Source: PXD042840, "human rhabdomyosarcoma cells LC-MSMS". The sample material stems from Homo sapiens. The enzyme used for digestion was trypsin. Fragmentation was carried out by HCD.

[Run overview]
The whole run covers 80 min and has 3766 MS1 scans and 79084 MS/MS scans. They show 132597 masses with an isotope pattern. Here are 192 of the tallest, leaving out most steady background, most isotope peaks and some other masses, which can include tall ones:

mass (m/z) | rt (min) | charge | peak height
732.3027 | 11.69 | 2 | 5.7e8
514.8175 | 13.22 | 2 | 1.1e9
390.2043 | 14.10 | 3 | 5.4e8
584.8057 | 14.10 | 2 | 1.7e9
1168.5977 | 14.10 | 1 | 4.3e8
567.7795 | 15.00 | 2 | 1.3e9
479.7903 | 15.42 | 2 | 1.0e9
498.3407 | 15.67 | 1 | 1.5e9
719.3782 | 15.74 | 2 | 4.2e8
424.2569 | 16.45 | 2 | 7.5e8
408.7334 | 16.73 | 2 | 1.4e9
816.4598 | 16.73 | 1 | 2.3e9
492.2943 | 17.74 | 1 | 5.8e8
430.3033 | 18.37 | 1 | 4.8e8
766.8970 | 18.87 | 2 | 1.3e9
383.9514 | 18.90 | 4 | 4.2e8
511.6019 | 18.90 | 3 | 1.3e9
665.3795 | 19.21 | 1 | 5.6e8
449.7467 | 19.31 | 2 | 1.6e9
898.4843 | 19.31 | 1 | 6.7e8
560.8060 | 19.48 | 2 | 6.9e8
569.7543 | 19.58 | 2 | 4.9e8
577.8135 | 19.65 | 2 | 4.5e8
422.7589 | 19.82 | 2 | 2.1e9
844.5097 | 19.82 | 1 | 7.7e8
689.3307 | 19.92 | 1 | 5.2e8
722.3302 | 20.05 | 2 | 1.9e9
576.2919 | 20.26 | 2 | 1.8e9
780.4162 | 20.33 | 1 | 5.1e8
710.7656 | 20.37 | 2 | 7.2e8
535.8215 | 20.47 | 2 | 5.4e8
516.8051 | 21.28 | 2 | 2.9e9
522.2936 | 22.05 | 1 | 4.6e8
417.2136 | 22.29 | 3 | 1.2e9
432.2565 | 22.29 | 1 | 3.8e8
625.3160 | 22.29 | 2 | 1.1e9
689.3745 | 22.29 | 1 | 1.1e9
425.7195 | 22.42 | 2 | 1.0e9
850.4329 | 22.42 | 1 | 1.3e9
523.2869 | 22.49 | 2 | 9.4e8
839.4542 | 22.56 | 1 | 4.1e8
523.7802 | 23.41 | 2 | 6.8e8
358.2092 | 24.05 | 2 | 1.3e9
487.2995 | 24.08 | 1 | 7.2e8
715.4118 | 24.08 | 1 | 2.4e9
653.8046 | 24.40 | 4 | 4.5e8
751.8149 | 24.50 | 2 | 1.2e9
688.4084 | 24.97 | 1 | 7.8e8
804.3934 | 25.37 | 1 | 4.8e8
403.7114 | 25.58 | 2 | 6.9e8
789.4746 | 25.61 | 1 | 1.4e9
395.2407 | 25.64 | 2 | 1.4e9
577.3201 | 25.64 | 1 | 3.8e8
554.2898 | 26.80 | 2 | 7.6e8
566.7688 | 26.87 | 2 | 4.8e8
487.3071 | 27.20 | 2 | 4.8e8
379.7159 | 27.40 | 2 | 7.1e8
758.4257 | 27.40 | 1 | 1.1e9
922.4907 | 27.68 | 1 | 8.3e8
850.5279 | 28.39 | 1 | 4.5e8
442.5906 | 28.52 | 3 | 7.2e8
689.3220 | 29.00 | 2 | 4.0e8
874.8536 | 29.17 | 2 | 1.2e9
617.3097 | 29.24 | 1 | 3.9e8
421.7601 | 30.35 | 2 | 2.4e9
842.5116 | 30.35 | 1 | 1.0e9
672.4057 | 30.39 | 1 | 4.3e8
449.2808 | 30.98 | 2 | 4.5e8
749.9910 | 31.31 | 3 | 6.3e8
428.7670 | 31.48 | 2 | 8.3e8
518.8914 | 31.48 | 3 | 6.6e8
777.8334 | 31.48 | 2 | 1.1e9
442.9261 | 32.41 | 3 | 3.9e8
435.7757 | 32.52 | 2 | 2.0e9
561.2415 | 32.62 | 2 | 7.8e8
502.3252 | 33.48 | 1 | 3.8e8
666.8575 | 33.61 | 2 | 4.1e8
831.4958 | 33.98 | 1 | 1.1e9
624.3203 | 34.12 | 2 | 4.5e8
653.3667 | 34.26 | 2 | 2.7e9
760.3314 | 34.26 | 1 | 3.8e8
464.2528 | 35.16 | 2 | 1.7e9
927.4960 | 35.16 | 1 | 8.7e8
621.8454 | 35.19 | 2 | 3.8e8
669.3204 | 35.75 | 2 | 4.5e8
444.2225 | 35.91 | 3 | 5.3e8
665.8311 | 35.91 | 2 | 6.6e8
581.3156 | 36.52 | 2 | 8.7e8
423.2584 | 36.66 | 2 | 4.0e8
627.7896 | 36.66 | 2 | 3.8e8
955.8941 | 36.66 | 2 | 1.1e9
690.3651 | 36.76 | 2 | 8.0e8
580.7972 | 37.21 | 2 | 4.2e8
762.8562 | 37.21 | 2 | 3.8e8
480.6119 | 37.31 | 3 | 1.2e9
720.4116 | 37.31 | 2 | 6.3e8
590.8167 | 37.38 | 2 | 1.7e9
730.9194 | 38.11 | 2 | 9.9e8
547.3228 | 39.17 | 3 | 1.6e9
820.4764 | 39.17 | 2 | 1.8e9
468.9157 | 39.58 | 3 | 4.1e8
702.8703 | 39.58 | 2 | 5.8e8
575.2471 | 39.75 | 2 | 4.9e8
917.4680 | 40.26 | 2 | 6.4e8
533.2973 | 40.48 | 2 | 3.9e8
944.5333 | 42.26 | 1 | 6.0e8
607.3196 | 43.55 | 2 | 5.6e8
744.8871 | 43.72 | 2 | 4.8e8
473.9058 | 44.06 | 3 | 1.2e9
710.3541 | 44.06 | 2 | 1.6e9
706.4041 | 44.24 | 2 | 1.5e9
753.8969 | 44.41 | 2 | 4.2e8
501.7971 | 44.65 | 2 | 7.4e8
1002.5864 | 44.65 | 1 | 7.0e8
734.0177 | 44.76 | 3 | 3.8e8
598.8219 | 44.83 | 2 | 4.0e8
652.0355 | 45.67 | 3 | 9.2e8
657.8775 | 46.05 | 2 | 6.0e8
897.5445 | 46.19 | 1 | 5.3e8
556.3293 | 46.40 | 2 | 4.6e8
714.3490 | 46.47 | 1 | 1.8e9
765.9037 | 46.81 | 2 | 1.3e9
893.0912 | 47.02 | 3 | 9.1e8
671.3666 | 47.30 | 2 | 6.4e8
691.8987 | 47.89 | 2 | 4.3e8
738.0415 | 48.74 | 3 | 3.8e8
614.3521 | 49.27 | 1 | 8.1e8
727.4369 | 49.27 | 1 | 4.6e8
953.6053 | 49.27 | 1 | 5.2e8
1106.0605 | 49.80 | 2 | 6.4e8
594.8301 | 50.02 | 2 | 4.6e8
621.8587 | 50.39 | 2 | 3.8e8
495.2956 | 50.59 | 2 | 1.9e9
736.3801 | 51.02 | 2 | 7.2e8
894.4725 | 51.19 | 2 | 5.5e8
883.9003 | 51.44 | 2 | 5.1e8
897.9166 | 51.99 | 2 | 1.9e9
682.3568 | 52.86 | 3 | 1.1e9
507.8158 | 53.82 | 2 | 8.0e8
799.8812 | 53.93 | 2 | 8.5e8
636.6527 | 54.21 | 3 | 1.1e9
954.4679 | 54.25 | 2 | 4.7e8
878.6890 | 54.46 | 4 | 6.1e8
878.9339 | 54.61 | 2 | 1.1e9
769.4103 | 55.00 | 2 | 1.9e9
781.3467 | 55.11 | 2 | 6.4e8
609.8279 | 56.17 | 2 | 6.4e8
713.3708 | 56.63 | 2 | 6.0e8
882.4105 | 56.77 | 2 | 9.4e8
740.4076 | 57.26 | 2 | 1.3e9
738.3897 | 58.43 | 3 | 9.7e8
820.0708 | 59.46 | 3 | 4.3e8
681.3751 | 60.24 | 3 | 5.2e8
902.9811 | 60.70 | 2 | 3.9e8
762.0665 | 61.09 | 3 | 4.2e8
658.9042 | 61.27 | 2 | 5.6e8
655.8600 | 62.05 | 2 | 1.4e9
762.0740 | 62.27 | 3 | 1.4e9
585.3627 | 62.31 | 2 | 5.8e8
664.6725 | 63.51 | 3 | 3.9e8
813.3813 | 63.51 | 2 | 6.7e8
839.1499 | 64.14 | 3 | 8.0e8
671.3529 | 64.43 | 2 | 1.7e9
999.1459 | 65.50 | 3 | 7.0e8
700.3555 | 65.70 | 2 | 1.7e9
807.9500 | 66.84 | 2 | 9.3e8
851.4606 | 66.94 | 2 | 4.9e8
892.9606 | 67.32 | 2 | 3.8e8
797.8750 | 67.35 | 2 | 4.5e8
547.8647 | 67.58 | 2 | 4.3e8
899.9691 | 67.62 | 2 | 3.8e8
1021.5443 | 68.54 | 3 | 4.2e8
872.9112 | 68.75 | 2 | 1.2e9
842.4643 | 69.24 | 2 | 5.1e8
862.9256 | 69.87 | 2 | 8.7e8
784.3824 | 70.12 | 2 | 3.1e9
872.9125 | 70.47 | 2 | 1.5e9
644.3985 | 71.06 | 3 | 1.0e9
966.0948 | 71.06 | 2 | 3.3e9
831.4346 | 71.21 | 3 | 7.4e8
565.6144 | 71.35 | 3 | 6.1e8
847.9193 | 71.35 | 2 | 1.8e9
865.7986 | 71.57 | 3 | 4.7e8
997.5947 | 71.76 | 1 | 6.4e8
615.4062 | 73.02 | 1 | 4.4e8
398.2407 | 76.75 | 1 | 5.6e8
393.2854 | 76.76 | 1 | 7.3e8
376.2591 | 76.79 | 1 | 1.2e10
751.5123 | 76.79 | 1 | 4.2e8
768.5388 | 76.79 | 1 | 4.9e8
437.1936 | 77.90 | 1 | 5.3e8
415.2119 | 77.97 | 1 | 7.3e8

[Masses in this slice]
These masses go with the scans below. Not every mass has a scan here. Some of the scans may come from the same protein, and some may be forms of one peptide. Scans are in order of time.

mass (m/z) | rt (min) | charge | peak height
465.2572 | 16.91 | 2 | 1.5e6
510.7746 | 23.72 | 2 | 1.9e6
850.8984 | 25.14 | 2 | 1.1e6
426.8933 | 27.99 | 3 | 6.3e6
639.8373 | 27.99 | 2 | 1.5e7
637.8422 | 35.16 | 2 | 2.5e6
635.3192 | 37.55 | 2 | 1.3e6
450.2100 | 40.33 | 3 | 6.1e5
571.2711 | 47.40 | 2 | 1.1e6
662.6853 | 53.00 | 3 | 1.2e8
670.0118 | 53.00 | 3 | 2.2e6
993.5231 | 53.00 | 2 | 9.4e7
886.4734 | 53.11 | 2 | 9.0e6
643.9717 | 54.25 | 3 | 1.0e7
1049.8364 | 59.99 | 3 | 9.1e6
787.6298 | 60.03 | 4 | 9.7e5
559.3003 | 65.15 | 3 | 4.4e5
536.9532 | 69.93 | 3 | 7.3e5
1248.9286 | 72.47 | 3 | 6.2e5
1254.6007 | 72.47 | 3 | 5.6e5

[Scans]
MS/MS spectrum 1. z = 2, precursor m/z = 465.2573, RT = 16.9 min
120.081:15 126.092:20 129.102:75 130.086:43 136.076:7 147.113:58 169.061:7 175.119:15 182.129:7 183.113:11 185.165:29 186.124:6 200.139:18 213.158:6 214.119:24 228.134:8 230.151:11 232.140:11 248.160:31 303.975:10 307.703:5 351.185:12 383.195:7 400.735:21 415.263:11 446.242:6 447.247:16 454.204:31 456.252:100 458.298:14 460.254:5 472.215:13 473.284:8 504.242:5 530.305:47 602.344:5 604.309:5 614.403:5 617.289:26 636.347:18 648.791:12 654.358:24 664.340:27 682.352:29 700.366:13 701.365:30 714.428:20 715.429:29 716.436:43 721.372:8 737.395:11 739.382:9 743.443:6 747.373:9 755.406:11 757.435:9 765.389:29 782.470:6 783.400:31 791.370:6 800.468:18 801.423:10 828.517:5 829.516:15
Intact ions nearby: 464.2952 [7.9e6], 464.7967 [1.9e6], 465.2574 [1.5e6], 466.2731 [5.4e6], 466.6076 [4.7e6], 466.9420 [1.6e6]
Interpreted peaks:
precursor-H2O++ 456.252
y1-H2O 129.102
y1 147.113
y1-NH3 130.086
y2 248.160
b7 783.400
b4-H2O 454.204
b7-H2O 765.389
b6 682.352
b6-H2O 664.340
a6 654.358
y7++ 400.735
y7 800.468
y4 458.298
b4 472.215
y2-H2O 230.151
a7 755.406
b7-H2O++ 383.195
b2-H2O 169.061
y6 743.443
y5++ 307.703
y5 614.403
Peptide call: EGERPLTK 99%

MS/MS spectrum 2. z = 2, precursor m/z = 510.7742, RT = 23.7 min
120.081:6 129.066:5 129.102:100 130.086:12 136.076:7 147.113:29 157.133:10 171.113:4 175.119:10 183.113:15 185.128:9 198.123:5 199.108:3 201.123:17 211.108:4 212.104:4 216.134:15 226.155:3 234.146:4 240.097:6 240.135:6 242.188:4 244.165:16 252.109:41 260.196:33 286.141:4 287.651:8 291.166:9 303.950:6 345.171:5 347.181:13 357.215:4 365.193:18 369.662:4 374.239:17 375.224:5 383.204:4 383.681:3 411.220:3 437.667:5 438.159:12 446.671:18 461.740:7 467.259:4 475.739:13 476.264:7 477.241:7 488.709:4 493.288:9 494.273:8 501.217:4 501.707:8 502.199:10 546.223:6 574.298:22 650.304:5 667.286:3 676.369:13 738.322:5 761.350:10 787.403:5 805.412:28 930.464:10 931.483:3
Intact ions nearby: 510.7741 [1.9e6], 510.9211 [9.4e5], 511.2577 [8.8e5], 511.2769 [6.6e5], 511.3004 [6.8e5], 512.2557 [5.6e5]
Interpreted peaks:
y1-H2O 129.102
y2 260.196
y1 147.113
y7 805.412
b2 216.134
y6 676.369
y1-NH3 130.086
b7 761.350
y7-H2O 787.403
y3 375.224
b2-H2O 198.123
y3-H2O 357.215
y8++ 467.259
y2-H2O 242.188
b2-NH3 199.108
Peptide call: SKEGMIDIK 99%

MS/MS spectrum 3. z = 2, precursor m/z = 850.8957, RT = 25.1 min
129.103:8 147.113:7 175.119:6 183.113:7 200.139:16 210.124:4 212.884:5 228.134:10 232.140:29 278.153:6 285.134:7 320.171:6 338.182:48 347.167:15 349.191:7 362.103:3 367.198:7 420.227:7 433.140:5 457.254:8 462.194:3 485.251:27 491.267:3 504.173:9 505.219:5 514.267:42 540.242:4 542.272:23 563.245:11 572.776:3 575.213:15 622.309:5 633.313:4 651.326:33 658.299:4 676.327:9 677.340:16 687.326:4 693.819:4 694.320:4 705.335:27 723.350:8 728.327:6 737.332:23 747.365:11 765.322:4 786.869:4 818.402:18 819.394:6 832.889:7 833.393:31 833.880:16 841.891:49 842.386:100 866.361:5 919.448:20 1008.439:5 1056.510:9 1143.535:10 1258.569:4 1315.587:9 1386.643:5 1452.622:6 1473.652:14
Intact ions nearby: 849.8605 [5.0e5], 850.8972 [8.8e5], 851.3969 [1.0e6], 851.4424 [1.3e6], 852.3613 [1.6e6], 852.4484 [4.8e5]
Interpreted peaks:
precursor-NH3++ 842.386
precursor-H2O++ 841.891
y2 232.140
y15++ 737.332
y9 919.448
y8 818.402
a2 200.139
y3 347.167
y15 1473.652
y5 563.245
y7 747.365
y11 1143.535
b2 228.134
y6 676.327
y13 1315.587
y10 1056.510
y1 175.119
y15-H2O++ 728.327
b15-NH3 1452.622
b9-NH3 866.361
b11-NH3 1008.439
y14++ iso1 694.320
y14++ 693.819
y12 1258.569
b6-H2O 540.242
y16++ 786.869
b2-H2O 210.124
y13++ 658.299
b8-NH3 765.322
y4 462.194
Peptide call: QVSAGDSHTAALTDDGR 99%

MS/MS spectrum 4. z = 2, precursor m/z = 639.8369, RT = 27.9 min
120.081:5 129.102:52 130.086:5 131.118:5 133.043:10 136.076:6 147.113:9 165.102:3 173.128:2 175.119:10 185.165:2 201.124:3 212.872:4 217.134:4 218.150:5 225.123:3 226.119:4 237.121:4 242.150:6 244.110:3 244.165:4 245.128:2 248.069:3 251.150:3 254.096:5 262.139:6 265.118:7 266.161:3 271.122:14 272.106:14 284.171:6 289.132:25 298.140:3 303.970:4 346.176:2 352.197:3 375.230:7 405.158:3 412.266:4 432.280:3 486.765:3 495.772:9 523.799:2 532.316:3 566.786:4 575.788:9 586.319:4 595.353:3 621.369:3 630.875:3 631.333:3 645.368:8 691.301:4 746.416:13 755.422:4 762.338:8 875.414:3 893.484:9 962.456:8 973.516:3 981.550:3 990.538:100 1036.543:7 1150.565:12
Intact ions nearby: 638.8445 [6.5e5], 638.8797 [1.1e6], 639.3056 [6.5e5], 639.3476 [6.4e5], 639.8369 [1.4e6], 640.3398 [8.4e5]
Interpreted peaks:
y9 990.538
b2 289.132
b2-H2O 271.122
b2-NH3 272.106
y7 746.416
y10 1150.565
imm(C(cam)) 133.043
y1 175.119
y8 893.484
y10++ 575.788
y9++ 495.772
y6 645.368
imm(F) 120.081
y10-H2O++ 566.786
PF-CO internal 217.134
y9-H2O++ 486.765
SI internal 201.124
C(+57.02)PF internal 405.158
y9-NH3 973.516
PFT internal 346.176
PF internal 245.128
SI-CO internal 173.128
Peptide call: KC(+57.02)PFTGNVSIR 99%

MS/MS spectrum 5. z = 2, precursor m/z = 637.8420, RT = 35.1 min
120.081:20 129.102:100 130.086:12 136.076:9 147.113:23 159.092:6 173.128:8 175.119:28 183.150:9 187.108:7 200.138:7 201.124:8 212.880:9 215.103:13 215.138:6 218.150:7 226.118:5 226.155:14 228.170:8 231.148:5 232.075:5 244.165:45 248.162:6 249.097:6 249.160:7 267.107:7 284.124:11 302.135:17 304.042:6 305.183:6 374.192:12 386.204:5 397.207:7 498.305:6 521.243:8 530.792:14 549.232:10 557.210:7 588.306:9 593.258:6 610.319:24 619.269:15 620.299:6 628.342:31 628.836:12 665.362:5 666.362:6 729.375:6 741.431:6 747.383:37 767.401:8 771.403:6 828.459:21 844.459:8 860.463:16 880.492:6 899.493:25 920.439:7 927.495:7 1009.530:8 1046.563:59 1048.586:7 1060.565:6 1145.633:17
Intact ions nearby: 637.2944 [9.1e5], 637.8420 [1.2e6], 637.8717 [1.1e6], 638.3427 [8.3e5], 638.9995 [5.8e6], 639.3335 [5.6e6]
Interpreted peaks:
y1-H2O 129.102
y7 747.383
y6 610.319
y1 147.113
imm(F) 120.081
b3 302.135
y8 860.463
y10++ 530.792
b2 215.103
y1-NH3 130.086
precursor-H2O++ 628.836
y7++ 374.192
b3-H2O 284.124
y11++ 588.306
y2-NH3 201.124
y2-H2O 200.138
y2 218.150
a2 187.108
b4-H2O 397.207
y3 305.183
b6 665.362
Peptide call: VDSLLHGTFSAK 99%

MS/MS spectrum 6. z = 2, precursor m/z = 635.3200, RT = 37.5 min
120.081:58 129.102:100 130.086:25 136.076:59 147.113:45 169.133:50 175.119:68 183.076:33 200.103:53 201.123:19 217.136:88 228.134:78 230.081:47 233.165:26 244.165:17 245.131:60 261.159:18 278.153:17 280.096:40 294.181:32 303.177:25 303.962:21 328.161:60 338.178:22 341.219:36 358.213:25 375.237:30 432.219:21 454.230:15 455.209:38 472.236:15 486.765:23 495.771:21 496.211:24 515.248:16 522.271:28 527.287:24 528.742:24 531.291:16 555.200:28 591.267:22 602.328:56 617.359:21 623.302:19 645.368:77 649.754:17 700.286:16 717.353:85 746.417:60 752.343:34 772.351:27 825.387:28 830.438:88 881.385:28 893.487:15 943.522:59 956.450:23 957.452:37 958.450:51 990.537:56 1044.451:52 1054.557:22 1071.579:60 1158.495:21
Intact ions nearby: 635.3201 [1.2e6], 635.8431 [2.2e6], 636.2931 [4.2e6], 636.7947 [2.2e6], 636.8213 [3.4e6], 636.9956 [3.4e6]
Compared with scan 4, the neutral mass is about 9.03 Da lighter. Recurring here: scan 4's y1, y6, y7, y8, y9 and y9++. Shifted by that mass: scan 4's b2 to 280.096.
Interpreted peaks:
y6 645.368
y1 175.119
y7 746.417
imm(F) 120.081
y9 990.537
b2 280.096
y3 375.237
y3-NH3 358.213
y9-H2O++ 486.765
y9++ 495.771
y8 893.487
Peptide call: KC(+47.98)PFTGNVSIR 90%

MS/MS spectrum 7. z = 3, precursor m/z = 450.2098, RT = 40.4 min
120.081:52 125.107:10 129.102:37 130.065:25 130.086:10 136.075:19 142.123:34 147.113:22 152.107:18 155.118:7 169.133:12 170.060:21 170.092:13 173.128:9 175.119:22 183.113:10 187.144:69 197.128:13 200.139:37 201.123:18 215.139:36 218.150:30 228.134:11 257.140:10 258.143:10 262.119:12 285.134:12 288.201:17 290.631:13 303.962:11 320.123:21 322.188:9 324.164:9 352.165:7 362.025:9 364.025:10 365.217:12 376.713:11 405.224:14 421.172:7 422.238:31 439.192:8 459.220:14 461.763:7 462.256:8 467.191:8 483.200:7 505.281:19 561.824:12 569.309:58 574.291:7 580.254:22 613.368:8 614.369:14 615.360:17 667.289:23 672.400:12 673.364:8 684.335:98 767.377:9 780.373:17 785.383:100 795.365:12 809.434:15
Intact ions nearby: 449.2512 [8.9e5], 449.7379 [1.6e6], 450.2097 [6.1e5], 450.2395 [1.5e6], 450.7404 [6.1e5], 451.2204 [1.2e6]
Interpreted peaks: -
Peptide call: none found

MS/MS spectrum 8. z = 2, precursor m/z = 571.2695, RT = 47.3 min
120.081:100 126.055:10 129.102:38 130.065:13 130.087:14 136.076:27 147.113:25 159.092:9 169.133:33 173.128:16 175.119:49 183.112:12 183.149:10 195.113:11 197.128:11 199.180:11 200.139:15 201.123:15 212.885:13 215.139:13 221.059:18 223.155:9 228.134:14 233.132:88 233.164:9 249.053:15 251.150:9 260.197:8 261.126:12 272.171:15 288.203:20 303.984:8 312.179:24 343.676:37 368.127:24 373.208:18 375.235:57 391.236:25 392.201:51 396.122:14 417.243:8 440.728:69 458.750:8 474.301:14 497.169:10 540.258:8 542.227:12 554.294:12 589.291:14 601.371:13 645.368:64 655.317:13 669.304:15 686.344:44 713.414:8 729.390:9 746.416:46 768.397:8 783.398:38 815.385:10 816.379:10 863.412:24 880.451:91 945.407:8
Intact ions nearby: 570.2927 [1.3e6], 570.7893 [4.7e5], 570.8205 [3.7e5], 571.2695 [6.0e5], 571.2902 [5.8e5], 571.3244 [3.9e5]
Relative to scan 6, the neutral mass is about 128.10 Da lighter. The peaks in common include that scan's y1, y3, y6 and y7.
Interpreted peaks:
imm(F) 120.081
y6 645.368
y3 375.235
y1 175.119
y7 746.416
a3 368.127
y2 288.203
a2 221.059
b2 249.053
b3 396.122
y4 474.301
b4 497.169
y7-NH3 729.390
Peptide call: C(+47.98)PFTGNVSIR 85%; else other 15%

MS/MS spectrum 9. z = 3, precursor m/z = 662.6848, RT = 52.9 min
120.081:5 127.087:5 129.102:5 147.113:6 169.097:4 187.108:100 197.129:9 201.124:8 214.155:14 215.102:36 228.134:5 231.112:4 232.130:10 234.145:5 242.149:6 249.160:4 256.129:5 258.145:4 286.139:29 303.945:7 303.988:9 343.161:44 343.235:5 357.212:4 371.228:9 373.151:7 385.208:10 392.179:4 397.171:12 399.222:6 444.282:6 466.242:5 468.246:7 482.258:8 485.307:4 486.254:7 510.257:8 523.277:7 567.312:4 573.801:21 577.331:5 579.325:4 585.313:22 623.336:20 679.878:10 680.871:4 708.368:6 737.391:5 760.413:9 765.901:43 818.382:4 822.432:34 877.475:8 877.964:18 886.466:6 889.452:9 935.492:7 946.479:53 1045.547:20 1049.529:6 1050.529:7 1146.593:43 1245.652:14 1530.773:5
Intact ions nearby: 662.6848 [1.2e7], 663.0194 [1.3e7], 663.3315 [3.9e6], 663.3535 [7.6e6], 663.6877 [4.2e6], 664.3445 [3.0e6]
Interpreted peaks:
a2 187.108
y8 946.479
b3 343.161
y10 1146.593
y14++ 765.901
b2 215.102
IGD internal 286.139
y10++ 573.801
y11++ 623.336
y9 1045.547
y16-NH3++ 877.964
QI-CO internal 214.155
y11 1245.652
y12++ 679.878
GDIV internal 385.208
y6 760.413
y7 889.452
VT internal 201.124
y16-H2O++ 877.475
y9++ 523.277
QI internal 242.149
y16++ 886.466
y4 444.282
IGDI internal 399.222
y1 147.113
y1-H2O 129.102
y13++ 737.391
y2 234.145
VQ internal 228.134
TVG internal 258.145
VTVG internal 357.212
Peptide call: DVQIGDIVTVGEC(+57.02)RPLSK 99%
Probable second peptide in the scan: EFNLNELYQR (2+), giving y3 466.242, y4 579.325, y5 708.368, y7 935.492

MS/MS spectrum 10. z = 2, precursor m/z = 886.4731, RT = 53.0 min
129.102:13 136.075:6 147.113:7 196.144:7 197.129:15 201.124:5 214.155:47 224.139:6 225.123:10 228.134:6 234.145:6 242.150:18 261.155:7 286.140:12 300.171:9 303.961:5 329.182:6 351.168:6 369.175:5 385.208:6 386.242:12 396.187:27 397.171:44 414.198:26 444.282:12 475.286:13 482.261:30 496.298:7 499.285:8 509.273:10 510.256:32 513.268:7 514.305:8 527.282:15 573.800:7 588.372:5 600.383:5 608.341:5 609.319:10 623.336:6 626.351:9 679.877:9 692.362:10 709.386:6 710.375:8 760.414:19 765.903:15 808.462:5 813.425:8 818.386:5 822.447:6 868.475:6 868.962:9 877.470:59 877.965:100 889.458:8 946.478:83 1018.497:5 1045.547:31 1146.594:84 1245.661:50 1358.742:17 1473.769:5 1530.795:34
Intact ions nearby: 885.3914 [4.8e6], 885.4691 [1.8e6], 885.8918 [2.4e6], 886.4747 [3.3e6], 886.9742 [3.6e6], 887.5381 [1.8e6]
Against scan 9, the neutral mass is about 214.10 Da lighter. The peaks in common include that scan's y8, y9, y10, y10++, y11, y11++, y12++ and y14++.
Interpreted peaks:
precursor-NH3++ 877.965
y10 1146.594
y8 946.478
precursor-H2O++ 877.470
y11 1245.661
a2 214.155
b4-NH3 397.171
y14 1530.795
b5-NH3 510.256
y9 1045.547
b4-H2O 396.187
b4 414.198
y6 760.414
b2 242.150
y12 1358.742
y14++ 765.903
b5 527.282
y1-H2O 129.102
IGD internal 286.140
y4 444.282
b2-NH3 225.123
b5-H2O 509.273
b6-NH3 609.319
b6 626.351
y12++ 679.877
a5 499.285
b15++ 813.425
b7-NH3 710.375
y7 889.458
y1 147.113
y10++ 573.800
y2 234.145
y15++ 822.447
b2-H2O 224.139
b7-H2O 709.386
GDIV internal 385.208
y11++ 623.336
VT internal 201.124
b6-H2O 608.341
b8-H2O 808.462
y13 1473.769
y5 600.383
Peptide call: QIGDIVTVGEC(+57.02)RPLSK 99%

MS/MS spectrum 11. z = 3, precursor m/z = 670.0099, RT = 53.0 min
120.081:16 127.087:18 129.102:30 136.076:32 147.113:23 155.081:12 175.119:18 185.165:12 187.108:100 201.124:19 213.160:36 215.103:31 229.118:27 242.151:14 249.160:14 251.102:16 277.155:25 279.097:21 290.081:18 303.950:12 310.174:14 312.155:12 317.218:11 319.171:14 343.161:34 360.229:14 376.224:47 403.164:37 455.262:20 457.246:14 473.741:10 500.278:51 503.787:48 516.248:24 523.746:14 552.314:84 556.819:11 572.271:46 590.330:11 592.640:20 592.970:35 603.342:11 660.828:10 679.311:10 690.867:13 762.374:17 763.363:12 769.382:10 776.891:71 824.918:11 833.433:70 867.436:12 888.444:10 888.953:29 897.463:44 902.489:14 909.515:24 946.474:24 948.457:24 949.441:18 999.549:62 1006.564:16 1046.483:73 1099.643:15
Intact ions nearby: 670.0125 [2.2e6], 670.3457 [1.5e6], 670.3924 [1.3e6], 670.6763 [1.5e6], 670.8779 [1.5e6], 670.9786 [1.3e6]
Interpreted peaks:
a2 187.108
y14++ 776.891
y15++ 833.433
y16++ 897.463
b3 343.161
b2 215.103
y1-H2O 129.102
y16-NH3++ 888.953
y8 946.474
y1 147.113
b7 763.363
y15-NH3++ 824.918
y8++ 473.741
Peptide call: DVQIGDIVTVGEC(+57.02)RPLSK with a sodium ion in place of a proton (+21.982 Da) (unlocalised) 40%; else other 60%

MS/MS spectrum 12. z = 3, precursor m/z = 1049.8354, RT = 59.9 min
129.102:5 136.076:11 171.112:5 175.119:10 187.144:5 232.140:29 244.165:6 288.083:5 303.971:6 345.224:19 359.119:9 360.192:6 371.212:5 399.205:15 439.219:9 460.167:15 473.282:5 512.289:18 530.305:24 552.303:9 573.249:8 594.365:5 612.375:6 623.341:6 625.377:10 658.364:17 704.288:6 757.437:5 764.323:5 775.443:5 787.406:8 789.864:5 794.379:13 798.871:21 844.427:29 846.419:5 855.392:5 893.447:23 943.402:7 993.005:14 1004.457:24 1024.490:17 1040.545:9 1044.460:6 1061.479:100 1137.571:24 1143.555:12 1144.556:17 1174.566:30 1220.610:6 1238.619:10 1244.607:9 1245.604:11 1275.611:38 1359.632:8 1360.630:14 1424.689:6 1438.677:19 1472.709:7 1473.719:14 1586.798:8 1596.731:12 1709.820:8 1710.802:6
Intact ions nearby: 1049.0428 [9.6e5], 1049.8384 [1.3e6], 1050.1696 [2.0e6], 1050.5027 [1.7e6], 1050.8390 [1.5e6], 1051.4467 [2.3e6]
Interpreted peaks:
y10 1061.479
y12 1275.611
y11 1174.566
y2 232.140
y8 844.427
y5 530.305
y9 1004.457
b11 1137.571
b9 893.447
b16++ 798.871
y3 345.224
y13 1438.677
y6 658.364
b10 1024.490
b8 794.379
b16 1596.731
imm(Y) 136.076
b12 1238.619
y1 175.119
ADGD internal 359.119
b17 1709.820
y7 787.406
b14 1424.689
y10-NH3 1044.460
b12-H2O 1220.610
b16-H2O++ 789.864
b2 171.112
DGD internal 288.083
y4 473.282
Peptide call: VASGNDHLVMLTADGDLYTLGC(+57.02)GEQGQLGR 99%

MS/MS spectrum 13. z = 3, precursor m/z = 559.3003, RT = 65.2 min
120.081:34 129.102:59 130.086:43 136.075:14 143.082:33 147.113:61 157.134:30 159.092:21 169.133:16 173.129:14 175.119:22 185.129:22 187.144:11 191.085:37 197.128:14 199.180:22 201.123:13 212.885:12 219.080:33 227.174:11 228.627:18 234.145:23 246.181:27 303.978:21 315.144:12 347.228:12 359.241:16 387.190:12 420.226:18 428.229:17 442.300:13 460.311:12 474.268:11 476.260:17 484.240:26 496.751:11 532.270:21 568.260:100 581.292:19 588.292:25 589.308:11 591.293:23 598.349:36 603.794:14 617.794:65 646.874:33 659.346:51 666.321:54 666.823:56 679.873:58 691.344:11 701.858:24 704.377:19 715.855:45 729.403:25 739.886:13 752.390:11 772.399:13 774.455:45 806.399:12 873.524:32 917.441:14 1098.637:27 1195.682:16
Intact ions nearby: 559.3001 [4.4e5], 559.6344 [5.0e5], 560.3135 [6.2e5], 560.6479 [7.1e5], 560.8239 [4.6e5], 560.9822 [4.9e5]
Interpreted peaks:
y1 147.113
y1-H2O 129.102
y12++ 679.873
y1-NH3 130.086
a2 191.085
b2 219.080
y2 246.181
y13++ 729.403
y3++ 173.129
y4 442.300
Peptide call: SMVPVQVQLDVPVVK + a calcium ion in place of two protons (+37.947 Da) (site open) 40%; else other 60%

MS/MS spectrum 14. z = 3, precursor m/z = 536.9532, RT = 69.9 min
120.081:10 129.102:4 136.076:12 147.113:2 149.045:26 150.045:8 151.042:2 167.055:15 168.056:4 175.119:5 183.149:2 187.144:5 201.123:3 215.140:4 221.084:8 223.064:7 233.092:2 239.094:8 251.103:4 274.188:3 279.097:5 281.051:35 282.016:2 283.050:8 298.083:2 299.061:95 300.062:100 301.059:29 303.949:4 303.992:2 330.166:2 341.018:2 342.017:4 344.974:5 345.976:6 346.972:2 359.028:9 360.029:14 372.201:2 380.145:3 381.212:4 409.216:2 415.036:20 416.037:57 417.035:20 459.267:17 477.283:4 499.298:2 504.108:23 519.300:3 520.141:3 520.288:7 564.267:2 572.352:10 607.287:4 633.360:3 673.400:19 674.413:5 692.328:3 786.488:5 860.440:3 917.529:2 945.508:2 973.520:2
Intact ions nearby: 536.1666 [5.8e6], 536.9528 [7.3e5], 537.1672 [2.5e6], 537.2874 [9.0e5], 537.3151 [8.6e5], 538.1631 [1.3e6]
Interpreted peaks:
y6 673.400
y4 459.267
imm(Y) 136.076
y5 572.352
y1 175.119
y7 786.488
b2 279.097
a2 251.103
b3 380.145
b6 692.328
b5 564.267
y8 917.529
Peptide call: YDTLAQMLTLGNIR 90%

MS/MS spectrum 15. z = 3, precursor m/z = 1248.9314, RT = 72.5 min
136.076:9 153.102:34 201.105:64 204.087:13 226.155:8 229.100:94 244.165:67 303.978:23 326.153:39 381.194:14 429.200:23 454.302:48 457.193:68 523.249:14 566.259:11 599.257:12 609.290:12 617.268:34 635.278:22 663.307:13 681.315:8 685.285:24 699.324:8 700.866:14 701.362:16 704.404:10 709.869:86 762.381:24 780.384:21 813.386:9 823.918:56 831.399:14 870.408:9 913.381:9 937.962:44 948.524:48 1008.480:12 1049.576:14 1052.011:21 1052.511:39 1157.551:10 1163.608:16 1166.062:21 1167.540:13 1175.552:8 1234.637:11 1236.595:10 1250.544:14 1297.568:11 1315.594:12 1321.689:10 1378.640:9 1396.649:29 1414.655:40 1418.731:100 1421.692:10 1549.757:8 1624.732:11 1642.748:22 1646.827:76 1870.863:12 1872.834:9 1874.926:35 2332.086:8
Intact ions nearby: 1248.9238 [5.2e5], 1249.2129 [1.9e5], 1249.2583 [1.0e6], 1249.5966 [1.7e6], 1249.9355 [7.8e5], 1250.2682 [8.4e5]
Interpreted peaks:
y13 1418.731
PM internal 229.100
y13++ 709.869
y15 1646.827
PMPM internal 457.193
y2 244.165
PM-CO internal 201.105
y15++ 823.918
y8 948.524
y4 454.302
y17++ 937.962
b17 1414.655
PMP internal 326.153
y19++ iso1 1052.511
y17 1874.926
b8-H2O 617.268
b17-H2O 1396.649
PMPMPM internal 685.285
b19 1642.748
b8 635.278
y21++ 1166.062
y19++ 1052.011
y13-NH3++ 701.362
y10 1163.608
b10 831.399
PVGGPD internal 523.249
y9 1049.576
y13-H2O++ 700.866
b21 1870.863
b16 1315.594
y11 1234.637
b16-H2O 1297.568
b19-H2O 1624.732
y6 704.404
y12 1321.689
y21-NH3++ 1157.551
b11-H2O 870.408
b10-H2O 813.386
imm(Y) 136.076
y14 1549.757
y2-H2O 226.155
Peptide call: GGSGGFTAPVGGPDGTVPMPMPMPMPSANTPFSYPLPK 90%

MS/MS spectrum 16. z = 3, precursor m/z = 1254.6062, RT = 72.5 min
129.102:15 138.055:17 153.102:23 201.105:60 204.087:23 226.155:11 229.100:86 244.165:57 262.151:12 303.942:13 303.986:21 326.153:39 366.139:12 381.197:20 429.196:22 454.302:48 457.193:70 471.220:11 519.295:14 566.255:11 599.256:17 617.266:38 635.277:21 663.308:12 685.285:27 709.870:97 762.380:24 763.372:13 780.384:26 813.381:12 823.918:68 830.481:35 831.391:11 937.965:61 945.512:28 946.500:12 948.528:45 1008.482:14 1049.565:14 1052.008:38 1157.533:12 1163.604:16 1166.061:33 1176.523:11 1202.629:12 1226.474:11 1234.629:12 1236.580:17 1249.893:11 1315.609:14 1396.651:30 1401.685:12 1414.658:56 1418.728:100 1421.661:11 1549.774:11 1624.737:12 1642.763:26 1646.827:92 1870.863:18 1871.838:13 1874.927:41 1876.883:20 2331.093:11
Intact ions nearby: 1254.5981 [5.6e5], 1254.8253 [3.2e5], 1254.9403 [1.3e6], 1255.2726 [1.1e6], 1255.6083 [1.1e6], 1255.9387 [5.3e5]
Interpreted peaks:
y13 1418.728
y13++ 709.870
y15 1646.827
PM internal 229.100
PMPM internal 457.193
y15++ 823.918
y17++ 937.965
PM-CO internal 201.105
y2 244.165
b17 1414.658
y4 454.302
y8 948.528
y17 1874.927
PMP internal 326.153
y19++ 1052.008
b8-H2O 617.266
b17-H2O 1396.651
PMPMPM internal 685.285
b8 635.277
y10 1163.604
y1-H2O 129.102
b16 1315.609
y9 1049.565
b14 1157.533
b10-H2O 813.381
y13-NH3 1401.685
b10 831.391
y2-H2O 226.155
y14 1549.774
PSANT internal 471.220
Peptide call: GGSGGFTAPVGGPDGTVPM(+15.99)PMPMPMPSANTPFSYPLPK picked at isotope +1 80%; else GGSGGFTAPVGGPDGTVPMPM(+15.99)PMPMPSANTPFSYPLPK picked at isotope +1 5%; else other 15%
The doubt is over which residue is modified.

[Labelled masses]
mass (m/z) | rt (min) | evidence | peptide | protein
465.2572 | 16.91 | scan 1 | EGERPLTK | HSPA5
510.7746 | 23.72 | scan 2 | SKEGMIDIK | RAB6B
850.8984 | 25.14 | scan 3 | QVSAGDSHTAALTDDGR | RCC1
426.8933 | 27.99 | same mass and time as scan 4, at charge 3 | KC(+57.02)PFTGNVSIR | RPS11
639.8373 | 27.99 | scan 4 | KC(+57.02)PFTGNVSIR | RPS11
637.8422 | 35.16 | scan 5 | VDSLLHGTFSAK | TRMT6
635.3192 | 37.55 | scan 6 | KC(+47.98)PFTGNVSIR | RPS11
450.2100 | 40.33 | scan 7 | unassigned | -
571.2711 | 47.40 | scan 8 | C(+47.98)PFTGNVSIR | RPS11
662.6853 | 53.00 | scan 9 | DVQIGDIVTVGEC(+57.02)RPLSK | RPS11
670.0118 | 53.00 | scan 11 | DVQIGDIVTVGEC(+57.02)RPLSK, carrying a sodium ion in place of a proton (+21.982 Da) at an undetermined site (only a guess) | RPS11, if the peptide is right
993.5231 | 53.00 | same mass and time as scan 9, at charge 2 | DVQIGDIVTVGEC(+57.02)RPLSK | RPS11
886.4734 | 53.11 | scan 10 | QIGDIVTVGEC(+57.02)RPLSK | RPS11
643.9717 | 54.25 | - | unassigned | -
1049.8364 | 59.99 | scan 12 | VASGNDHLVMLTADGDLYTLGC(+57.02)GEQGQLGR | RCC1
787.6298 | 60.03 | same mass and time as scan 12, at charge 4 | VASGNDHLVMLTADGDLYTLGC(+57.02)GEQGQLGR | RCC1
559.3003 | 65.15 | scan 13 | SMVPVQVQLDVPVVK + a calcium ion in place of two protons (+37.947 Da) (site open) (only a guess) | RCC1, if the peptide is right
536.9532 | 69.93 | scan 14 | YDTLAQMLTLGNIR | TRMT6
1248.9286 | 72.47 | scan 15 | GGSGGFTAPVGGPDGTVPMPMPMPMPSANTPFSYPLPK | IST1
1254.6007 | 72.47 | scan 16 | GGSGGFTAPVGGPDGTVPM(+15.99)PMPMPMPSANTPFSYPLPK picked at isotope +1 (site uncertain) | IST1

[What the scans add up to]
- Scans 3 and 12: 2 peptides of Regulator of chromosome condensation (RCC1, P18754). These scans cover residues 123-139 and 177-206 of its 421 residues. Scan 13 may belong here too.
- Scans 4, 6, 8, 9 and 10: 4 peptides of Small ribosomal subunit protein uS17 (RPS11, P62280). These scans cover residues 59-69 and 119-136 of its 158 residues. Scan 11 may belong here too.
- Scans 5 and 14: 2 peptides of tRNA (adenine(58)-N(1))-methyltransferase non-catalytic subunit TRM6 (TRMT6, Q9UJA5). These scans cover residues 185-198 and 262-273 of its 497 residues.